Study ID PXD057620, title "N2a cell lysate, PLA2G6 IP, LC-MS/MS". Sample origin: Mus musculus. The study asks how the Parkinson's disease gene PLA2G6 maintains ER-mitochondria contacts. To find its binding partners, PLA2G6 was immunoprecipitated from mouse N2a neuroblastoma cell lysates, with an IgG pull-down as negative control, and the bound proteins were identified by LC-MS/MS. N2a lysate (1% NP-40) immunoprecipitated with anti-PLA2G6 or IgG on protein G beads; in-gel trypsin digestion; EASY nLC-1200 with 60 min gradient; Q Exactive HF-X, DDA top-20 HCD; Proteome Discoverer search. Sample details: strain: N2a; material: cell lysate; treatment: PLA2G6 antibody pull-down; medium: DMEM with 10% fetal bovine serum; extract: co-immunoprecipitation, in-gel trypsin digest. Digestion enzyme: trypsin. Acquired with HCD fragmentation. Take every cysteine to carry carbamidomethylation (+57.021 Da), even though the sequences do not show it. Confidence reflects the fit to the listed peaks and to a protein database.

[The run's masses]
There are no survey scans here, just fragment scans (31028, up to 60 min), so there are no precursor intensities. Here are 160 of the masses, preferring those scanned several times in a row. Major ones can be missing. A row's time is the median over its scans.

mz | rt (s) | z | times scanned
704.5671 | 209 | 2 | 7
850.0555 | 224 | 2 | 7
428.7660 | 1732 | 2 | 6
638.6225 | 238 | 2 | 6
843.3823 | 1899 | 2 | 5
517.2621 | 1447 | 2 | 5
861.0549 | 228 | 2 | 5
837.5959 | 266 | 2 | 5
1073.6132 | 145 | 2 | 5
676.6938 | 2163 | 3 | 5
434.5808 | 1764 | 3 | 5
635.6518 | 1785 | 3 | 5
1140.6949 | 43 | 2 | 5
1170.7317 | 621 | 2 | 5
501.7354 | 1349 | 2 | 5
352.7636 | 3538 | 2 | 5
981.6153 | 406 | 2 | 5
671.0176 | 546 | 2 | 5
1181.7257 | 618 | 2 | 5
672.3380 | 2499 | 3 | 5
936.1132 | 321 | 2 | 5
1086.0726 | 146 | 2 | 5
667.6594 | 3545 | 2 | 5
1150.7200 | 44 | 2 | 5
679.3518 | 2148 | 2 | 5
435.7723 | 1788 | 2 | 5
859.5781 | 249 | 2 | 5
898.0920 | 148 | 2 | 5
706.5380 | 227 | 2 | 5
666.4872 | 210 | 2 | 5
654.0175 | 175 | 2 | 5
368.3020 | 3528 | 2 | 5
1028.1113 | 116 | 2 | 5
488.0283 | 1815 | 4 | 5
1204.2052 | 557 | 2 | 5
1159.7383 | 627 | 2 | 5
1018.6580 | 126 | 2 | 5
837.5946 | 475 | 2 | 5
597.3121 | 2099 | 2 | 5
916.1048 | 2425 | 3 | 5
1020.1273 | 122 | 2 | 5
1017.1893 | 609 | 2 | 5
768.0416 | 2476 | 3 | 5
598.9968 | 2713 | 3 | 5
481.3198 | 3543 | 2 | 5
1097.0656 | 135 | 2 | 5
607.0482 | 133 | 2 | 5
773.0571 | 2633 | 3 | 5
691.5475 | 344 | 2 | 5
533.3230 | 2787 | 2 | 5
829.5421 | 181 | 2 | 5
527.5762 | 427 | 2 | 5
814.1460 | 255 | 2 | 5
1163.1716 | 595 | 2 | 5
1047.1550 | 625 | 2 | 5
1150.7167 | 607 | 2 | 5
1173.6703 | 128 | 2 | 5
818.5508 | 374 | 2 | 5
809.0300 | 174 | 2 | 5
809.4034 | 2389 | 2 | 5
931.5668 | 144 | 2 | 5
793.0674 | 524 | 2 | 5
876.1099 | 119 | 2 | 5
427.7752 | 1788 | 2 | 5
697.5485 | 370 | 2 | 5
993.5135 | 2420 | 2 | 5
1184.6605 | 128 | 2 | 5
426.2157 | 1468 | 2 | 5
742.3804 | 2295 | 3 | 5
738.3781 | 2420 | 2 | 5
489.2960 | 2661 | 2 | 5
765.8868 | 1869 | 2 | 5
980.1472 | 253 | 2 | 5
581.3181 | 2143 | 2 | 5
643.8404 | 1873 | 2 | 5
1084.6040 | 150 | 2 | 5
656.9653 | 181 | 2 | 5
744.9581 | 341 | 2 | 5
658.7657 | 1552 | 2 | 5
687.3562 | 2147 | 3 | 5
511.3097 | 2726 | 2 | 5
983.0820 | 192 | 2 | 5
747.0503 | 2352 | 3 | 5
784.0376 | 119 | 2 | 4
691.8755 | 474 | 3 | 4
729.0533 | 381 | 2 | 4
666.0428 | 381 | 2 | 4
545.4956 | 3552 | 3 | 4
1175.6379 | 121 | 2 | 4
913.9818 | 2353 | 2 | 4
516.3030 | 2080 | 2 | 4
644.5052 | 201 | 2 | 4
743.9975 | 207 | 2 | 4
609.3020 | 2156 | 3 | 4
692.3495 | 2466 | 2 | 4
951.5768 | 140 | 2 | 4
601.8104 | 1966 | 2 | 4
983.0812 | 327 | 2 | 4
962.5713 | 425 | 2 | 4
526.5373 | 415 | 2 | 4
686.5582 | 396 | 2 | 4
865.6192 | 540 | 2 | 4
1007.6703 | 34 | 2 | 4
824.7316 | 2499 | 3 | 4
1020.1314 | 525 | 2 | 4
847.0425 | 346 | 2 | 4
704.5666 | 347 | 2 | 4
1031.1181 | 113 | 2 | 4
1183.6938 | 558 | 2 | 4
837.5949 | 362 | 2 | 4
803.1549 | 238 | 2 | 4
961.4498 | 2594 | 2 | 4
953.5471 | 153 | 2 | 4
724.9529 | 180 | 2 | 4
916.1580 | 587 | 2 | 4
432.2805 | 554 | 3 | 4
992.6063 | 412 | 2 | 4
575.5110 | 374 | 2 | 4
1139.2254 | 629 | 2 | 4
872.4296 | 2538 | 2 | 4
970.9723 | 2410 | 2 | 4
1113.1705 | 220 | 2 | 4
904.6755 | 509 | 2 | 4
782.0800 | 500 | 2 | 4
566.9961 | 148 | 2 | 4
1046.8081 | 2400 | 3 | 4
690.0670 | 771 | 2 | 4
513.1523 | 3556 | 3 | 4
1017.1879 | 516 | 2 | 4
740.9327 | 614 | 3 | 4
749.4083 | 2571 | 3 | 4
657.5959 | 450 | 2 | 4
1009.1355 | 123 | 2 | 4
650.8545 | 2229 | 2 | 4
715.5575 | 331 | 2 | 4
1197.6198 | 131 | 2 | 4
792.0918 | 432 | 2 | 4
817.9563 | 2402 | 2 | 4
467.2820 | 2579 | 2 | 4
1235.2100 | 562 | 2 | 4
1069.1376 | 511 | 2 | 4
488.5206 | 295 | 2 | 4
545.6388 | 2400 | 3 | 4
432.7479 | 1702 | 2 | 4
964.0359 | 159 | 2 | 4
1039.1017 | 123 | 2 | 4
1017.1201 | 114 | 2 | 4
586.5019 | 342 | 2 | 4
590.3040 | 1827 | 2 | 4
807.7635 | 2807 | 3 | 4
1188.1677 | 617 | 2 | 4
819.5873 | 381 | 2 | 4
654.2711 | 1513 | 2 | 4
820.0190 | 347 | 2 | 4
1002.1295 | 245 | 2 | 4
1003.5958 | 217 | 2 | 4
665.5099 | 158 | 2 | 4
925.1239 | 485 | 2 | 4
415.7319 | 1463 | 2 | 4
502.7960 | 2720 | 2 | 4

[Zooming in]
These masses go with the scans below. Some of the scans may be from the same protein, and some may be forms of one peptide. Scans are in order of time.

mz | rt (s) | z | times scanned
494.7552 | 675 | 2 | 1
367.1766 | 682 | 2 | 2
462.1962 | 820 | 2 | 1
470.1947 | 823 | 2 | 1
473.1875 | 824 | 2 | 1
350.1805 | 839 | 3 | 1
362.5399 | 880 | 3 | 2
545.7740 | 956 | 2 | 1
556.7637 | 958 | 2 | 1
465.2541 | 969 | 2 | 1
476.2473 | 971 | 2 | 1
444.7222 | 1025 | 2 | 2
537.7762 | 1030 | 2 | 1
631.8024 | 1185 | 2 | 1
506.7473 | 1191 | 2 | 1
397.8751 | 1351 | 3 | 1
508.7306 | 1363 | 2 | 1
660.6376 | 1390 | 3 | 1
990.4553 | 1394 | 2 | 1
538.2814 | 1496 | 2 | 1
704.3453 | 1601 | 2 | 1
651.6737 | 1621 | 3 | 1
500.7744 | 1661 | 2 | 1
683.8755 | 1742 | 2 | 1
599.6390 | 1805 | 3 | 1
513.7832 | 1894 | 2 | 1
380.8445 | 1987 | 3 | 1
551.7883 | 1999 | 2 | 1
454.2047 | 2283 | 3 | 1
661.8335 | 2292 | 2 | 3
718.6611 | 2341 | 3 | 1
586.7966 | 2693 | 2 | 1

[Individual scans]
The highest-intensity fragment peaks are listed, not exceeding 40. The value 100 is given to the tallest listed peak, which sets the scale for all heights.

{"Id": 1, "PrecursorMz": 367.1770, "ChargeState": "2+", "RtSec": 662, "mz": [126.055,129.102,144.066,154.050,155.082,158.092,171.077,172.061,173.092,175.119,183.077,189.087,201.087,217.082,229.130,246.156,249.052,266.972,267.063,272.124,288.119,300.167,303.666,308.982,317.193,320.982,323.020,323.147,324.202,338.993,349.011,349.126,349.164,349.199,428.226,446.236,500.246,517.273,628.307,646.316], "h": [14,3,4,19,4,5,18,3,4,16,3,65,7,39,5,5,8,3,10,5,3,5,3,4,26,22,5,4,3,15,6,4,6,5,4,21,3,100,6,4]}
Interpretation: SEAEAAR
Certainty: very high, 99%
Close rivals: none
Ions assigned:
ion	m/z
y1-NH3+	158.09
int. EA-CO	173.09
y1+	175.12
int. EA-H2O	183.08
a2+	189.09
int. EA	201.09
b2+	217.08
y2-NH3+	229.13
y2+	246.16
int. AEA	272.12
b3+	288.12
y3-NH3+	300.17
y3+	317.19
y4-H2O+	428.23
y4+	446.24
y5-NH3+	500.25
y5+	517.27
y6-H2O+	628.31
y6+	646.32

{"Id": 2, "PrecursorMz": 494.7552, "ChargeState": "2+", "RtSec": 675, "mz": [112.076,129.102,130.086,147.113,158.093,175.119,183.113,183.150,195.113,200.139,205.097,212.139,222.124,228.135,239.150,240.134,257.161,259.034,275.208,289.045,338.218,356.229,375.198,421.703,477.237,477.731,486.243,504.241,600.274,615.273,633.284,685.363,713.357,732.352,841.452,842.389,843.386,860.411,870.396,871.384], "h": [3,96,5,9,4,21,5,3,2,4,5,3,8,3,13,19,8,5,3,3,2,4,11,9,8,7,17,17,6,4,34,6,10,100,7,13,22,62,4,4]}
Interpretation: KQVEEAER
Certainty: very high, 99%
Close rivals: none
Ions assigned:
ion	m/z
y1-NH3+	158.09
y1+	175.12
int. QV-CO	200.14
int. QV	228.14
b2-H2O+	239.15
b2-NH3+	240.13
b2+	257.16
b3-H2O+	338.22
b3+	356.23
y3+	375.20
y7-H2O++	421.70
precursor-NH3++	486.24
y4+	504.24
y5-H2O+	615.27
y5+	633.28
y6+	732.35
y7-NH3+	843.39
y7+	860.41

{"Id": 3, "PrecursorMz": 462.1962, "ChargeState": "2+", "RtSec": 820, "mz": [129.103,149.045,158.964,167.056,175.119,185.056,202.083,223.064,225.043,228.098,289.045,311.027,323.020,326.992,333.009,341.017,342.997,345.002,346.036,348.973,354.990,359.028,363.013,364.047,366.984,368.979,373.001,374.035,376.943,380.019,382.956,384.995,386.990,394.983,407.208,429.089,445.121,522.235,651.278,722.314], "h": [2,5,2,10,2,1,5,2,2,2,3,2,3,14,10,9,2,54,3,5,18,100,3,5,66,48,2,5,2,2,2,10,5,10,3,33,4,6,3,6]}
Interpretation: SNAEDTMR
Certainty: high, 90%
Close rivals: none
Ions assigned:
ion	m/z
y1+	175.12
b2-NH3+	185.06
b2+	202.08
y3+	407.21
y4+	522.24
y5+	651.28
y6+	722.31

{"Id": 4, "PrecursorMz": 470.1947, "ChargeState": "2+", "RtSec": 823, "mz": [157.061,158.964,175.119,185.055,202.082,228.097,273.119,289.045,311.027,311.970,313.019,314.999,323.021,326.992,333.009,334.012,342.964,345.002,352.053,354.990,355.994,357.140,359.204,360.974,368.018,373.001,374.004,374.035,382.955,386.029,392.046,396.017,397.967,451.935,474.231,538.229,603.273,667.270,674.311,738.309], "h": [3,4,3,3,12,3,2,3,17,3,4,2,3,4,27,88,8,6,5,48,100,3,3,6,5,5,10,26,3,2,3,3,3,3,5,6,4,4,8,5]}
Against scan 3, the neutral mass is about 16.00 Da heavier. Shared peaks include that scan's b2+ and y1+. Shifted by that mass: scan 3's y4+ to 538.23, y5+ to 667.27, y6+ to 738.31.
Interpretation: SNAEDTM[+15.9949]R
Certainty: high, 90%
Close rivals: none
Ions assigned:
ion	m/z
y1+	175.12
b2-NH3+	185.06
b2+	202.08
b3+	273.12
y3-CH4SO+	359.20
y4-CH4SO+	474.23
y4+	538.23
y5-CH4SO+	603.27
y5+	667.27
y6-CH4SO+	674.31
y6+	738.31

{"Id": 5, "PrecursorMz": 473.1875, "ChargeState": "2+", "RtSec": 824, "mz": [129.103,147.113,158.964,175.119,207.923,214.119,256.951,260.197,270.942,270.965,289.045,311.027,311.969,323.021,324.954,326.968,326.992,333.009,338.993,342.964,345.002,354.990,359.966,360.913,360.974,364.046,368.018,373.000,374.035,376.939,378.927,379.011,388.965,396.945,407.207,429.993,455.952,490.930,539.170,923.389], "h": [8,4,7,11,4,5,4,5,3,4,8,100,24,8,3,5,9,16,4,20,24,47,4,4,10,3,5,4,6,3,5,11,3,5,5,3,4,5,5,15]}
Interpretation: unassigned

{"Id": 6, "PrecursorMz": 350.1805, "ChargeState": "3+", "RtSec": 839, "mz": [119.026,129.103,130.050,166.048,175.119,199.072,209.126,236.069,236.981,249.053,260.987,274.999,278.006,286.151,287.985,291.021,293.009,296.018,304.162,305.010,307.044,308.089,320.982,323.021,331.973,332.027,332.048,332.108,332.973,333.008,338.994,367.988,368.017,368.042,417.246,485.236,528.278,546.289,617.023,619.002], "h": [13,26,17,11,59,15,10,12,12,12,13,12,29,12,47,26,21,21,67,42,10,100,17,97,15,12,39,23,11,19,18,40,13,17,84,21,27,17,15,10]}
Interpretation: KASESELER
Certainty: very high, 99%
Close rivals: none
Ions assigned:
ion	m/z
y1+	175.12
y3++	209.13
y2-H2O+	286.15
y2+	304.16
y3+	417.25
b5-H2O+	485.24
y4-H2O+	528.28
y4+	546.29

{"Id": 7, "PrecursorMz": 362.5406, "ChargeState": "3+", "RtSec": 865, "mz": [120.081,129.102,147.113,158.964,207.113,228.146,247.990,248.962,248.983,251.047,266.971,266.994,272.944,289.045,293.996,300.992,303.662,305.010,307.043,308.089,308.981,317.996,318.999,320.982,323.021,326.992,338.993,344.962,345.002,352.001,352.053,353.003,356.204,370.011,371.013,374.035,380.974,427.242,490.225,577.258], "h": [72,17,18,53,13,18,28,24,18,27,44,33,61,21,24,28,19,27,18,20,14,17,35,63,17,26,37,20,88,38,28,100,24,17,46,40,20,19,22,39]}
Interpretation: RAQAEQAALK
Certainty: high, 90%
Close rivals: none
Ions assigned:
ion	m/z
y1-H2O+	129.10
y1+	147.11
b2+	228.15
b3+	356.20
b4+	427.24

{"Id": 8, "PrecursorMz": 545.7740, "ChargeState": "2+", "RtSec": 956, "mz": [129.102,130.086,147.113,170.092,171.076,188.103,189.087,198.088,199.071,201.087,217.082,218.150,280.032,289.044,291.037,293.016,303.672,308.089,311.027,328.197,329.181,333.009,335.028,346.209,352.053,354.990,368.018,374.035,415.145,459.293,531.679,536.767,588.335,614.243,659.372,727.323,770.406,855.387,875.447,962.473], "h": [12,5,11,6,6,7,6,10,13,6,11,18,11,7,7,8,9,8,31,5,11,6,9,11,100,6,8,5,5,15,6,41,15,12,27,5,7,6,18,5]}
Interpretation: QSSEAEIQAK
Certainty: very high, 99%
Close rivals: none
Ions assigned:
ion	m/z
y1-H2O+	129.10
y1-NH3+	130.09
y1+	147.11
a2+	188.10
int. SE-CO	189.09
b2-H2O+	198.09
b2-NH3+	199.07
int. EA	201.09
int. SE	217.08
y2+	218.15
y3-H2O+	328.20
y3-NH3+	329.18
y3+	346.21
b4-NH3+	415.15
y4+	459.29
precursor-H2O++	536.77
y5+	588.34
b6-H2O+	614.24
y6+	659.37
b7-H2O+	727.32
y7-H2O+	770.41
b8-H2O+	855.39
y8+	875.45
y9+	962.47

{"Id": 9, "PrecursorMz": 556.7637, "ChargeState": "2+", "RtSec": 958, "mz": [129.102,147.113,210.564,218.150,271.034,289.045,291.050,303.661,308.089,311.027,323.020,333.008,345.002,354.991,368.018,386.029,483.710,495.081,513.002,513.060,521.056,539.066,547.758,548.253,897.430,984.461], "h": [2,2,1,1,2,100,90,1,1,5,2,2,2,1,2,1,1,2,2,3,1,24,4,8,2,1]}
Interpretation: QSSEAEIQAK with a sodium ion in place of a proton (+21.982 Da); the site is not settled
Certainty: low, 40%
Close rivals: none
Ions assigned:
ion	m/z
y1-H2O+	129.10
y1+	147.11
y2+	218.15
precursor-H2O++	547.76
precursor-NH3++	548.25
y8+	897.43
y9+	984.46

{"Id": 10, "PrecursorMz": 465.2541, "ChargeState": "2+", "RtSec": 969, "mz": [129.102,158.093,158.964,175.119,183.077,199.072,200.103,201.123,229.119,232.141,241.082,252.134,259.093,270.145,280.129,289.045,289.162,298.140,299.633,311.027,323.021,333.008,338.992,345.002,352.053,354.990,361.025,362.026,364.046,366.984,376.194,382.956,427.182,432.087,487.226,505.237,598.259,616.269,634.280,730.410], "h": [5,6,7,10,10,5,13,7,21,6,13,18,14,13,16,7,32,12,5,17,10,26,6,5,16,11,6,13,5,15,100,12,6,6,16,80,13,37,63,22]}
Interpretation: AQAEQAALK
Certainty: low, 60%
Close rivals: none
Ions assigned:
ion	m/z
y1-H2O+	129.10
b2-NH3+	183.08
b2+	200.10
y7+	730.41

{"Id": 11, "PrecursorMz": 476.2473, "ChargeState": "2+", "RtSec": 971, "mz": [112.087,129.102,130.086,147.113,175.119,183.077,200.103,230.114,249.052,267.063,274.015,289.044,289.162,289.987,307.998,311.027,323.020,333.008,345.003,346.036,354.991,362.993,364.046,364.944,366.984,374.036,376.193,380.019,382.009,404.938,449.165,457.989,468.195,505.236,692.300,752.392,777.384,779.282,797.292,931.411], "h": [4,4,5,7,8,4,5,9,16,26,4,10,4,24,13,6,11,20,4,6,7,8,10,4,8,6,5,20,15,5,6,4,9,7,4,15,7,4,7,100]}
Interpretation: AQAEQAALK + a sodium ion in place of a proton (+21.982 Da) (site open)
Certainty: low, 40%
Close rivals: none
Ions assigned:
ion	m/z
y1-H2O+	129.10
y1-NH3+	130.09
y1+	147.11
b2-NH3+	183.08
b2+	200.10
b7+	692.30
y7+	752.39

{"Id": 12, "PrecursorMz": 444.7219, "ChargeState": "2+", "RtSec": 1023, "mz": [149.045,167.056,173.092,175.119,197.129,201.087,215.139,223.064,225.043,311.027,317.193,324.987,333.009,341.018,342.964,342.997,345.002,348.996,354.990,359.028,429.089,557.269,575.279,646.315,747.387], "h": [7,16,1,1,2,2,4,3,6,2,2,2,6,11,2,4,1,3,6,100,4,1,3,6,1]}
Interpretation: ELAEEAAR
Certainty: high, 90%
Close rivals: none
Ions assigned:
ion	m/z
y1+	175.12
a2+	215.14
y3+	317.19
y5-H2O+	557.27
y5+	575.28
y6+	646.32

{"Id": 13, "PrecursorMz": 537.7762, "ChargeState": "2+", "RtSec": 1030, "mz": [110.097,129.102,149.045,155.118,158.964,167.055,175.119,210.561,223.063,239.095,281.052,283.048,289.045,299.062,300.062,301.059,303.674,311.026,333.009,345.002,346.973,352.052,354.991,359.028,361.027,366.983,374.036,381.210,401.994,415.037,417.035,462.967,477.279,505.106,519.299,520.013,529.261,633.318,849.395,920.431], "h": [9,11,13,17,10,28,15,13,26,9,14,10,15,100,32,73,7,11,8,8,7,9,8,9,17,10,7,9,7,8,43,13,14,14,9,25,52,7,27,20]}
Interpretation: [+26.0157]-KASESELER
Certainty: high, 85%
Close rivals: none
Ions assigned:
ion	m/z
b1+	155.12
y1+	175.12
b5+	529.26
y5+	633.32
y7+	849.40
y8+	920.43

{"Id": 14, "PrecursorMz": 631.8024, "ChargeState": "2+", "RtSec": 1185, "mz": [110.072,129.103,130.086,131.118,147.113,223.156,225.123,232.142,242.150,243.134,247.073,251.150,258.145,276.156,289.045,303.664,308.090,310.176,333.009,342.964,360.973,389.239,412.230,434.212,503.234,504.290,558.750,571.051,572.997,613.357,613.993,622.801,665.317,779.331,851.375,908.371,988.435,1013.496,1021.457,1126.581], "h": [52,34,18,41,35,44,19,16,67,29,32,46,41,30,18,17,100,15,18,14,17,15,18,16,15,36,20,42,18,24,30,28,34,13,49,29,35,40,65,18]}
Interpretation: LQLEETDHQK and a sodium ion in place of a proton (+21.982 Da), position not fixed by the fragments
Certainty: high, 90%
Close rivals: none
Ions assigned:
ion	m/z
Imm-H	110.07
y1-H2O+	129.10
y1-NH3+	130.09
y1+	147.11
b2-NH3+	225.12
b2+	242.15
y2-NH3+	258.15
y3+	412.23
b9++	558.75
precursor-H2O++	622.80
y6+	779.33
b7+	851.38
y7+	908.37
b8+	988.44
y8+	1021.46

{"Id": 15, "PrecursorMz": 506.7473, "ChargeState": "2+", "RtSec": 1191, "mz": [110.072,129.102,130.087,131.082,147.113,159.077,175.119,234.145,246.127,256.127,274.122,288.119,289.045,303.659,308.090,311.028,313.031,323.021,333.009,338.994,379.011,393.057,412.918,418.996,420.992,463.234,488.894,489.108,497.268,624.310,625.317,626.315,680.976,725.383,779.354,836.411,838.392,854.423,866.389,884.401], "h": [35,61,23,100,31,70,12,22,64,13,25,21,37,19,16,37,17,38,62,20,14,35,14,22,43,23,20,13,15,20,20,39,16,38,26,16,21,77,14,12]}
Interpretation: SAEVELQSK + a sodium ion in place of a proton (+21.982 Da) (site open)
Certainty: high, 90%
Close rivals: none
Ions assigned:
ion	m/z
y1-H2O+	129.10
y1-NH3+	130.09
a2+	131.08
y1+	147.11
b2+	159.08
y2+	234.15
b3+	288.12
y8++	463.23
y5+	626.32
y6+	725.38
b7+	779.35
y7-H2O+	836.41
a8+	838.39
y7+	854.42
b8+	866.39

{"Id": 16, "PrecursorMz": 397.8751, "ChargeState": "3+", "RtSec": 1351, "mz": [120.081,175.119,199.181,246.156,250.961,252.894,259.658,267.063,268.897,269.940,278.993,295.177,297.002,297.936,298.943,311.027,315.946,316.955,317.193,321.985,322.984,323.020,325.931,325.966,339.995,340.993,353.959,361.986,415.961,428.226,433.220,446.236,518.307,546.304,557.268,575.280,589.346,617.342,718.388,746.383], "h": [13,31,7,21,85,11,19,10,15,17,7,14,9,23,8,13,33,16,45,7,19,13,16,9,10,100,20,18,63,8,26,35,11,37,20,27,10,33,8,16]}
Relative to scan 12, the neutral mass is about 303.17 Da heavier. The peaks in common include scan 12's y1+, y3+ and y5+.
Interpretation: FRELAEEAAR
Certainty: very high, 99%
Close rivals: none
Ions assigned:
ion	m/z
Imm-F	120.08
y1+	175.12
y2+	246.16
y3+	317.19
y4-H2O+	428.23
b3+	433.22
y4+	446.24
a4+	518.31
b4+	546.30
y5-H2O+	557.27
y5+	575.28
a5+	589.35
b5+	617.34
a6+	718.39
b6+	746.38

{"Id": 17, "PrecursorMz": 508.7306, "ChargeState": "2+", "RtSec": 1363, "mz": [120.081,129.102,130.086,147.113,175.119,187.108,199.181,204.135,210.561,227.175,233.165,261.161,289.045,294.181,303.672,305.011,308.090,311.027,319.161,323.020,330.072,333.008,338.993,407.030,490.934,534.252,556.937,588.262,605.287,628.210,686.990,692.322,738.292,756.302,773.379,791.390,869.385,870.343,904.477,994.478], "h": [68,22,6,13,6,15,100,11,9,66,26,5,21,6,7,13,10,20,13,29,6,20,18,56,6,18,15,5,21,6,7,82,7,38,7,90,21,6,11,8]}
Interpretation: FLEEEAEK plus a sodium ion in place of a proton (+21.982 Da), site not determined
Certainty: low, 40%
Close rivals: none
Ions assigned:
ion	m/z
Imm-F	120.08
y1-H2O+	129.10
y1-NH3+	130.09
y1+	147.11
a2+	233.17
b2+	261.16
y6-H2O+	738.29
y6+	756.30
y7+	869.39
b7+	870.34

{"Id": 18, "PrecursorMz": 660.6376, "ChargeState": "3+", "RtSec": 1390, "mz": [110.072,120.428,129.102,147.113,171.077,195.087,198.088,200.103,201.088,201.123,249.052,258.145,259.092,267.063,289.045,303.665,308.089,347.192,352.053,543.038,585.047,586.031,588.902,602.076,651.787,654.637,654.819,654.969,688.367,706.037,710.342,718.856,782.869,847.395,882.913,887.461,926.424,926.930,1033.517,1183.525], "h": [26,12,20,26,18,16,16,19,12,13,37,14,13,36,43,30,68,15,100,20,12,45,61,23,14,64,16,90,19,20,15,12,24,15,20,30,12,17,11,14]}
Interpretation: QSAEEQAQAQAQAQAAAEK, carrying a sodium ion in place of a proton (+21.982 Da) at an undetermined site
Certainty: low, 40%
Close rivals: none
Ions assigned:
ion	m/z
y1-H2O+	129.10
y1+	147.11
b2-H2O+	198.09
y2-H2O+	258.15
y3+	347.19
precursor-H2O+++	654.64
precursor-NH3+++	654.97
y7+	688.37
y15++	782.87
y16++	847.40
y17++	882.91
y9+	887.46
y18++	926.42
y18++ 13C	926.93

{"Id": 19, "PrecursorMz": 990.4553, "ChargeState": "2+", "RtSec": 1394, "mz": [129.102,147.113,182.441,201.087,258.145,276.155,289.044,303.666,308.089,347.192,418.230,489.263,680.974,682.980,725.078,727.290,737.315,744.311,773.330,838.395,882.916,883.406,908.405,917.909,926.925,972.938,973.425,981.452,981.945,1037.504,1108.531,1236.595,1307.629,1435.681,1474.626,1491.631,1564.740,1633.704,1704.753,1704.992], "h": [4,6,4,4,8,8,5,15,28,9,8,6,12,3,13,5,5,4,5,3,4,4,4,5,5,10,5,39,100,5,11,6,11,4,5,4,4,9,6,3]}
Interpretation: no reliable match

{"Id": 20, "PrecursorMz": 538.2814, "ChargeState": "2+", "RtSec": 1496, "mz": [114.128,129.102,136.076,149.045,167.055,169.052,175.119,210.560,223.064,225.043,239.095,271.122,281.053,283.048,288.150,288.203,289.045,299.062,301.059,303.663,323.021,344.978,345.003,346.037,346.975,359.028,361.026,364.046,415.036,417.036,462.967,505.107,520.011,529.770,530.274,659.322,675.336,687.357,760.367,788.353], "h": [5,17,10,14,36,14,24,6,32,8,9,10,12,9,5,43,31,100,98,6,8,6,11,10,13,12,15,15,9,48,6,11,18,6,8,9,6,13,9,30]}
Interpretation: MRIEEEIR
Certainty: very high, 99%
Close rivals: none
Ions assigned:
ion	m/z
y1+	175.12
b2-NH3+	271.12
b2+	288.15
y2+	288.20
precursor-NH3++	529.77
b4+	530.27
b5+	659.32
y5+	675.34
a6+	760.37
b6+	788.35

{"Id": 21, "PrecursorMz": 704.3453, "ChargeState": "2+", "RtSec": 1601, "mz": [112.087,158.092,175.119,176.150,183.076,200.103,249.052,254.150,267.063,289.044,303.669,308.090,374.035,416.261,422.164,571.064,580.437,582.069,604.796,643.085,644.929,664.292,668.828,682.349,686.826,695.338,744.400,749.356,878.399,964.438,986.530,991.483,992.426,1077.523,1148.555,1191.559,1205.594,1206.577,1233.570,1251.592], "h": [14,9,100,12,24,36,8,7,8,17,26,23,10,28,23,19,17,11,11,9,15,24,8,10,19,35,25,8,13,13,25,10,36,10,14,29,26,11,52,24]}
Interpretation: AQAELEAQELQR and a sodium ion in place of a proton (+21.982 Da), position not fixed by the fragments
Certainty: high, 90%
Close rivals: none
Ions assigned:
ion	m/z
Imm-R-NH3	112.09
y1-NH3+	158.09
y1+	175.12
b2-NH3+	183.08
b2+	200.10
y3+	416.26
b4+	422.16
y10++	604.80
b6+	664.29
y11++	668.83
precursor-H2O++	695.34
y6+	744.40
a9+	964.44
y8+	986.53
b9+	992.43
y10-NH3+	1191.56
b11+	1233.57

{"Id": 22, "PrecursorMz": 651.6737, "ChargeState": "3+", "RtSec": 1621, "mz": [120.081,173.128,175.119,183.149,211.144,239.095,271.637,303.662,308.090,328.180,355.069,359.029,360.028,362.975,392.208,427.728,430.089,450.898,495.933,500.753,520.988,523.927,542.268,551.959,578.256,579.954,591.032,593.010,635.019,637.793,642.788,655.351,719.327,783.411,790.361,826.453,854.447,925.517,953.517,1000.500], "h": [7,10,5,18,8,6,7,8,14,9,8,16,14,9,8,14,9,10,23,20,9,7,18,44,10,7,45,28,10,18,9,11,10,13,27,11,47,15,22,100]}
Interpretation: RQEQIQAVPIANCQAAR
Certainty: very high, 99%
Close rivals: none
Ions assigned:
ion	m/z
y1+	175.12
int. PI-CO	183.15
int. PI	211.14
b4++	271.64
b5++	328.18
b6++	392.21
b7++	427.73
y9++	500.75
b4+	542.27
b5+	655.35
y6+	719.33
b6+	783.41
y7+	790.36
a7+	826.45
b7+	854.45
a8+	925.52
b8+	953.52
y9+	1000.50

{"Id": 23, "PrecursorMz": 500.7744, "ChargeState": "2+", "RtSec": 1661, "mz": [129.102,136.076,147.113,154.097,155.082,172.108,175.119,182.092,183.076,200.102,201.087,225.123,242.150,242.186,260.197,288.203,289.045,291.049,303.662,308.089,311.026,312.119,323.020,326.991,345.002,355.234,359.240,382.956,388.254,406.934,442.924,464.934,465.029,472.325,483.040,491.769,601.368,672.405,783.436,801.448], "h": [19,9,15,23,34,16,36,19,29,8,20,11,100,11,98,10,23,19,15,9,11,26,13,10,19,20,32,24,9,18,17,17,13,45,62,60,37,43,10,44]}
Interpretation: QAEAELALR
Certainty: very high, 99%
Close rivals: none
Ions assigned:
ion	m/z
a2+	172.11
y1+	175.12
b2-H2O+	182.09
b2-NH3+	183.08
b2+	200.10
y2+	288.20
b3-NH3+	312.12
y3+	359.24
y4+	472.33
precursor-H2O++	491.77
y5+	601.37
y6+	672.41
y7-H2O+	783.44
y7+	801.45

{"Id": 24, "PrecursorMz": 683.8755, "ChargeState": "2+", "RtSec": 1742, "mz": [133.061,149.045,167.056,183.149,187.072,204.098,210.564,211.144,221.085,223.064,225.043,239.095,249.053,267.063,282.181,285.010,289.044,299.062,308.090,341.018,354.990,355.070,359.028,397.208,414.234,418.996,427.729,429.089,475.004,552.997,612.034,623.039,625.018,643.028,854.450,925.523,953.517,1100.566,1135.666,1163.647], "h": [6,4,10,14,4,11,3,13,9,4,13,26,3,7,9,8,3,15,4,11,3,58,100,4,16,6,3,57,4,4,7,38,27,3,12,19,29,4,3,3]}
Against scan 22, this peptide measures about 586.26 Da lighter. Recurring here: that scan's b7+, b7++ and b8+. Shifted by that mass: scan 22's y6+ to 133.06 (y1+ here), y7+ to 204.10 (y2+ here), y9+ to 414.23 (y4+ here).
Interpretation: RQEQIQAVPIAN
Certainty: moderate, 75%
Close rivals: none
Ions assigned:
ion	m/z
y1+	133.06
y2-NH3+	187.07
y2+	204.10
y4-NH3+	397.21
y4+	414.23
b7++	427.73
b7+	854.45
a8+	925.52
b8+	953.52
a10+	1135.67
b10+	1163.65

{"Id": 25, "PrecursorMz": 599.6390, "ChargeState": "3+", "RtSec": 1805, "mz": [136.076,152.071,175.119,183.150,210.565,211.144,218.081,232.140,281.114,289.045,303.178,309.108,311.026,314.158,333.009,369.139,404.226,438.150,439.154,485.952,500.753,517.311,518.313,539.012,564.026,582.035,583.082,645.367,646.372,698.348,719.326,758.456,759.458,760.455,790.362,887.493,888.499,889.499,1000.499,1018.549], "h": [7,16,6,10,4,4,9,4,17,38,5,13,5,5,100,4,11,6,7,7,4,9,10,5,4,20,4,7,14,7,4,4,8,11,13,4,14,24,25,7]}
Compared with scan 22, this peptide measures about 156.10 Da lighter. The peaks in common include that scan's y1+, y6+, y7+, y9+ and y9++. Moved by the same mass: scan 22's b7+ to 698.35 (b6+ here).
Interpretation: QEQIQAVPIANCQAAR
Certainty: high, 90%
Close rivals: none
Ions assigned:
ion	m/z
y1+	175.12
b3-NH3+	369.14
y9++	500.75
b6+	698.35
y6+	719.33
y7+	790.36
y9+	1000.50

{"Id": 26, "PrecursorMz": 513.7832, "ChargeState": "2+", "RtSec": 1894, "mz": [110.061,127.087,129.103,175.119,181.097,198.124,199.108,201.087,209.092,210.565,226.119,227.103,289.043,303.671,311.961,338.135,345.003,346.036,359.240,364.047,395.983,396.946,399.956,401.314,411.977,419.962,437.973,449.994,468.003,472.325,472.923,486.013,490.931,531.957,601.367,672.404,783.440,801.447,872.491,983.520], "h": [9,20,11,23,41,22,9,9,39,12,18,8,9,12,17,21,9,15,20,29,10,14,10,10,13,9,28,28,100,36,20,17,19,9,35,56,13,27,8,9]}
Relative to scan 23, this peptide measures about 26.02 Da heavier. The peaks in common include that scan's y1+, y3+, y4+, y5+, y6+ and y7+. Shifted by that mass: scan 23's b2+ to 226.12.
Interpretation: [+26.0157]-QAEAELALR
Certainty: moderate, 80%
Close rivals: none
Ions assigned:
ion	m/z
a1+	127.09
y1+	175.12
a2+	198.12
int. AE	201.09
b2-NH3+	209.09
b2+	226.12
b3-NH3+	338.14
y3+	359.24
y4+	472.33
y5+	601.37
y6+	672.40
y7-H2O+	783.44
y7+	801.45
y8+	872.49

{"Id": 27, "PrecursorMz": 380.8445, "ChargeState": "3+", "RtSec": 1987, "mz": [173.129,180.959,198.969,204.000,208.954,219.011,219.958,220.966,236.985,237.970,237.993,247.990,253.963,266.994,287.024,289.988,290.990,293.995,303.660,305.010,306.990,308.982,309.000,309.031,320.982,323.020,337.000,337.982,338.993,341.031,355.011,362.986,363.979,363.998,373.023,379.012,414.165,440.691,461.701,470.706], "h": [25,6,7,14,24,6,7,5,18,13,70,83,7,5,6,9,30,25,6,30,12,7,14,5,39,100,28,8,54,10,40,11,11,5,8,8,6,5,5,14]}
Interpretation: SILDEELQR with a calcium ion in place of two protons (+37.947 Da); the site is not settled
Certainty: very low, 30%
Close rivals: none
Ions assigned:
ion	m/z
a2+	173.13
y6++	414.17
y7-H2O++	461.70
y7++	470.71

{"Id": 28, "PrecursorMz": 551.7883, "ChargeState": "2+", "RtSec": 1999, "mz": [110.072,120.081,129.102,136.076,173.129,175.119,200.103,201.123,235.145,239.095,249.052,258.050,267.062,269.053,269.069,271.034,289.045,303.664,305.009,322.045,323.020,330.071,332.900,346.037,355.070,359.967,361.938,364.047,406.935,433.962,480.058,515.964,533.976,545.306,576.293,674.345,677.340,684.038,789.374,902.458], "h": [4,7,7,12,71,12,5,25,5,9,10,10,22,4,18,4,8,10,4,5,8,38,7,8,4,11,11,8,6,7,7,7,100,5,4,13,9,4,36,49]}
Interpretation: SILDEELQR
Certainty: very high, 99%
Close rivals: none
Ions assigned:
ion	m/z
a2+	173.13
y1+	175.12
b2+	201.12
y4+	545.31
y5+	674.35
y6+	789.37
y7+	902.46

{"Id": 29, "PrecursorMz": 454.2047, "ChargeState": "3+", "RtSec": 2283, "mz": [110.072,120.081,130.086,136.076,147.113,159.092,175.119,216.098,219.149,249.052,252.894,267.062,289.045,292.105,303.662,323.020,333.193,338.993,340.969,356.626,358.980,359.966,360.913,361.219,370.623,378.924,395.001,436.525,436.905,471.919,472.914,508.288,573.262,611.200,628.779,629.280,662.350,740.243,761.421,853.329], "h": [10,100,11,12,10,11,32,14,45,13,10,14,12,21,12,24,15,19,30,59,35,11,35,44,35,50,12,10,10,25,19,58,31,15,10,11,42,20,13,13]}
Interpretation: SQVEEELFSVR plus a calcium ion in place of two protons (+37.947 Da), site not determined
Certainty: high, 90%
Close rivals: none
Ions assigned:
ion	m/z
Imm-F	120.08
y1+	175.12
b2+	216.10
y3+	361.22
y4+	508.29
y9++	573.26
b5+	611.20
y10-NH3++	628.78
y10-NH3++ 13C	629.28
b6+	740.24
b7+	853.33

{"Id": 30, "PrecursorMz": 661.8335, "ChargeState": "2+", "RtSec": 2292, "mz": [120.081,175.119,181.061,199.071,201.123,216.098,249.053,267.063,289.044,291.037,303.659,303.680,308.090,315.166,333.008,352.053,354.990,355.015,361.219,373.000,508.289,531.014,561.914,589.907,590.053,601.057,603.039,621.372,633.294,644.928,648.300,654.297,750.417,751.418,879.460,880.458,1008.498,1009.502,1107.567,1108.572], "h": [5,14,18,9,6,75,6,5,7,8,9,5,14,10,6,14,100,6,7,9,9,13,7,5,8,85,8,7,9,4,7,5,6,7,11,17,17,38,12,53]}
Relative to scan 29, the neutral mass is about 37.94 Da lighter. Shared peaks include that scan's b2+, y1+, y3+ and y4+.
Interpretation: SQVEEELFSVR
Certainty: very high, 99%
Close rivals: none
Ions assigned:
ion	m/z
Imm-F	120.08
y1+	175.12
b2-NH3+	199.07
b2+	216.10
b3+	315.17
y3+	361.22
y4+	508.29
y5+	621.37
y6+	750.42
y7+	879.46
y8+	1008.50
y9+	1107.57

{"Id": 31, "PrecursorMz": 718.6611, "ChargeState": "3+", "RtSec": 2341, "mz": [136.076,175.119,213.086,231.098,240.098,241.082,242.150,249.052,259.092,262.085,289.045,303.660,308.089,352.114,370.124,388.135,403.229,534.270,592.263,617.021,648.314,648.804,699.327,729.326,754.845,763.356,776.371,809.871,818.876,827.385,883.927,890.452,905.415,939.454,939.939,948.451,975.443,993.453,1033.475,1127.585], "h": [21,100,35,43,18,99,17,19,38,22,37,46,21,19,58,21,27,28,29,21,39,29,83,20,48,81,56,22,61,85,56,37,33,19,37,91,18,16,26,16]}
Interpretation: none found

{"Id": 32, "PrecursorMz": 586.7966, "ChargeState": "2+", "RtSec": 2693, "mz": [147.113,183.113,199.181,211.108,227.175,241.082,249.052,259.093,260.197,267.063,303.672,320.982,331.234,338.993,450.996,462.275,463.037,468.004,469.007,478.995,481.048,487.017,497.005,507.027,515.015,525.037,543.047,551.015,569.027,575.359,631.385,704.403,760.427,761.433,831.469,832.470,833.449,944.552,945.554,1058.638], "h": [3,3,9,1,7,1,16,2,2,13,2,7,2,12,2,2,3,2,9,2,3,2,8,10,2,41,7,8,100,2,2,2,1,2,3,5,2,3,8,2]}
Interpretation: [-17.0265]-QVEEEIMALK
Certainty: high, 90%
Close rivals: none
Ions assigned:
ion	m/z
y1+	147.11
a2+	183.11
b2+	211.11
y2+	260.20
y3+	331.23
y4+	462.28
y5+	575.36
y6+	704.40
y7+	833.45

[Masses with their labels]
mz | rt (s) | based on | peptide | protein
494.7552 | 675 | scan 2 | KQVEEAER | Plec
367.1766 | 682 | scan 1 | SEAEAAR | Plec
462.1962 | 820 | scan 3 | SNAEDTMR | Plec
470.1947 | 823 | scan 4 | SNAEDTM[+15.9949]R | Plec
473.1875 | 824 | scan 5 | no label | -
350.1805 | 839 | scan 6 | KASESELER | Plec
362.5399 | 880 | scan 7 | RAQAEQAALK | Plec
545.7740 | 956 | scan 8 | QSSEAEIQAK | Plec
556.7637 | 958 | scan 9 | QSSEAEIQAK plus a sodium ion in place of a proton (+21.982 Da), site not determined (only a guess) | Plec, if the peptide is right
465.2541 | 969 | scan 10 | AQAEQAALK (uncertain) | Plec, if the peptide is right
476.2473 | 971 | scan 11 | AQAEQAALK plus a sodium ion in place of a proton (+21.982 Da), site not determined (only a guess) | Plec, if the peptide is right
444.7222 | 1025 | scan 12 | ELAEEAAR | Plec
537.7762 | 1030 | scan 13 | [+26.0157]-KASESELER | Plec
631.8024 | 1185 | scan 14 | LQLEETDHQK + a sodium ion in place of a proton (+21.982 Da) (site open) | Plec
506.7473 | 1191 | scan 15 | SAEVELQSK and a sodium ion in place of a proton (+21.982 Da), position not fixed by the fragments | Plec
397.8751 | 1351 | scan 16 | FRELAEEAAR | Plec
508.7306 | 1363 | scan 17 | FLEEEAEK, carrying a sodium ion in place of a proton (+21.982 Da) at an undetermined site (only a guess) | Plec, if the peptide is right
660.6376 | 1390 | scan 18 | QSAEEQAQAQAQAQAAAEK and a sodium ion in place of a proton (+21.982 Da), position not fixed by the fragments (only a guess) | Plec, if the peptide is right
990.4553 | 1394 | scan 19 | no label | -
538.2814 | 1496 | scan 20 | MRIEEEIR | Plec
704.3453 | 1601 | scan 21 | AQAELEAQELQR, carrying a sodium ion in place of a proton (+21.982 Da) at an undetermined site | Plec
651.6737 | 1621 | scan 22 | RQEQIQAVPIANCQAAR | Plec
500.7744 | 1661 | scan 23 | QAEAELALR | Plec
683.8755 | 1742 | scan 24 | RQEQIQAVPIAN (uncertain) | Plec, if the peptide is right
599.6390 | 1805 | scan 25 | QEQIQAVPIANCQAAR | Plec
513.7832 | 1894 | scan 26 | [+26.0157]-QAEAELALR (uncertain) | Plec, if the peptide is right
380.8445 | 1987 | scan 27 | SILDEELQR + a calcium ion in place of two protons (+37.947 Da) (site open) (only a guess) | Plec, if the peptide is right
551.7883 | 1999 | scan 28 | SILDEELQR | Plec
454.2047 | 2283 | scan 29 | SQVEEELFSVR and a calcium ion in place of two protons (+37.947 Da), position not fixed by the fragments | Plec
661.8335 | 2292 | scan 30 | SQVEEELFSVR | Plec
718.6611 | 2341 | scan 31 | no label | -
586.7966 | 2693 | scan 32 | [-17.0265]-QVEEEIMALK | Plec

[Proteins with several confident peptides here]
- Scans 1, 2, 3, 4, 6, 7, 8, 12, 13, 14, 15, 16, 20, 21, 22, 23, 25, 28, 29, 30 and 32: 18 peptides of Plectin (Plec, Q9QXS1). These scans cover residues 1374-1390, 1529-1540, 1572-1581, 1593-1600, 1657-1665, 1718-1726, 1941-1950, 2045-2053, 2067-2076, 2098-2105, 2226-2232, 2254-2261, 2294-2303, 2338-2356 and 2369-2379 of its 4691 residues. Scans 9, 10, 11, 17, 18, 24, 26 and 27 may belong here too.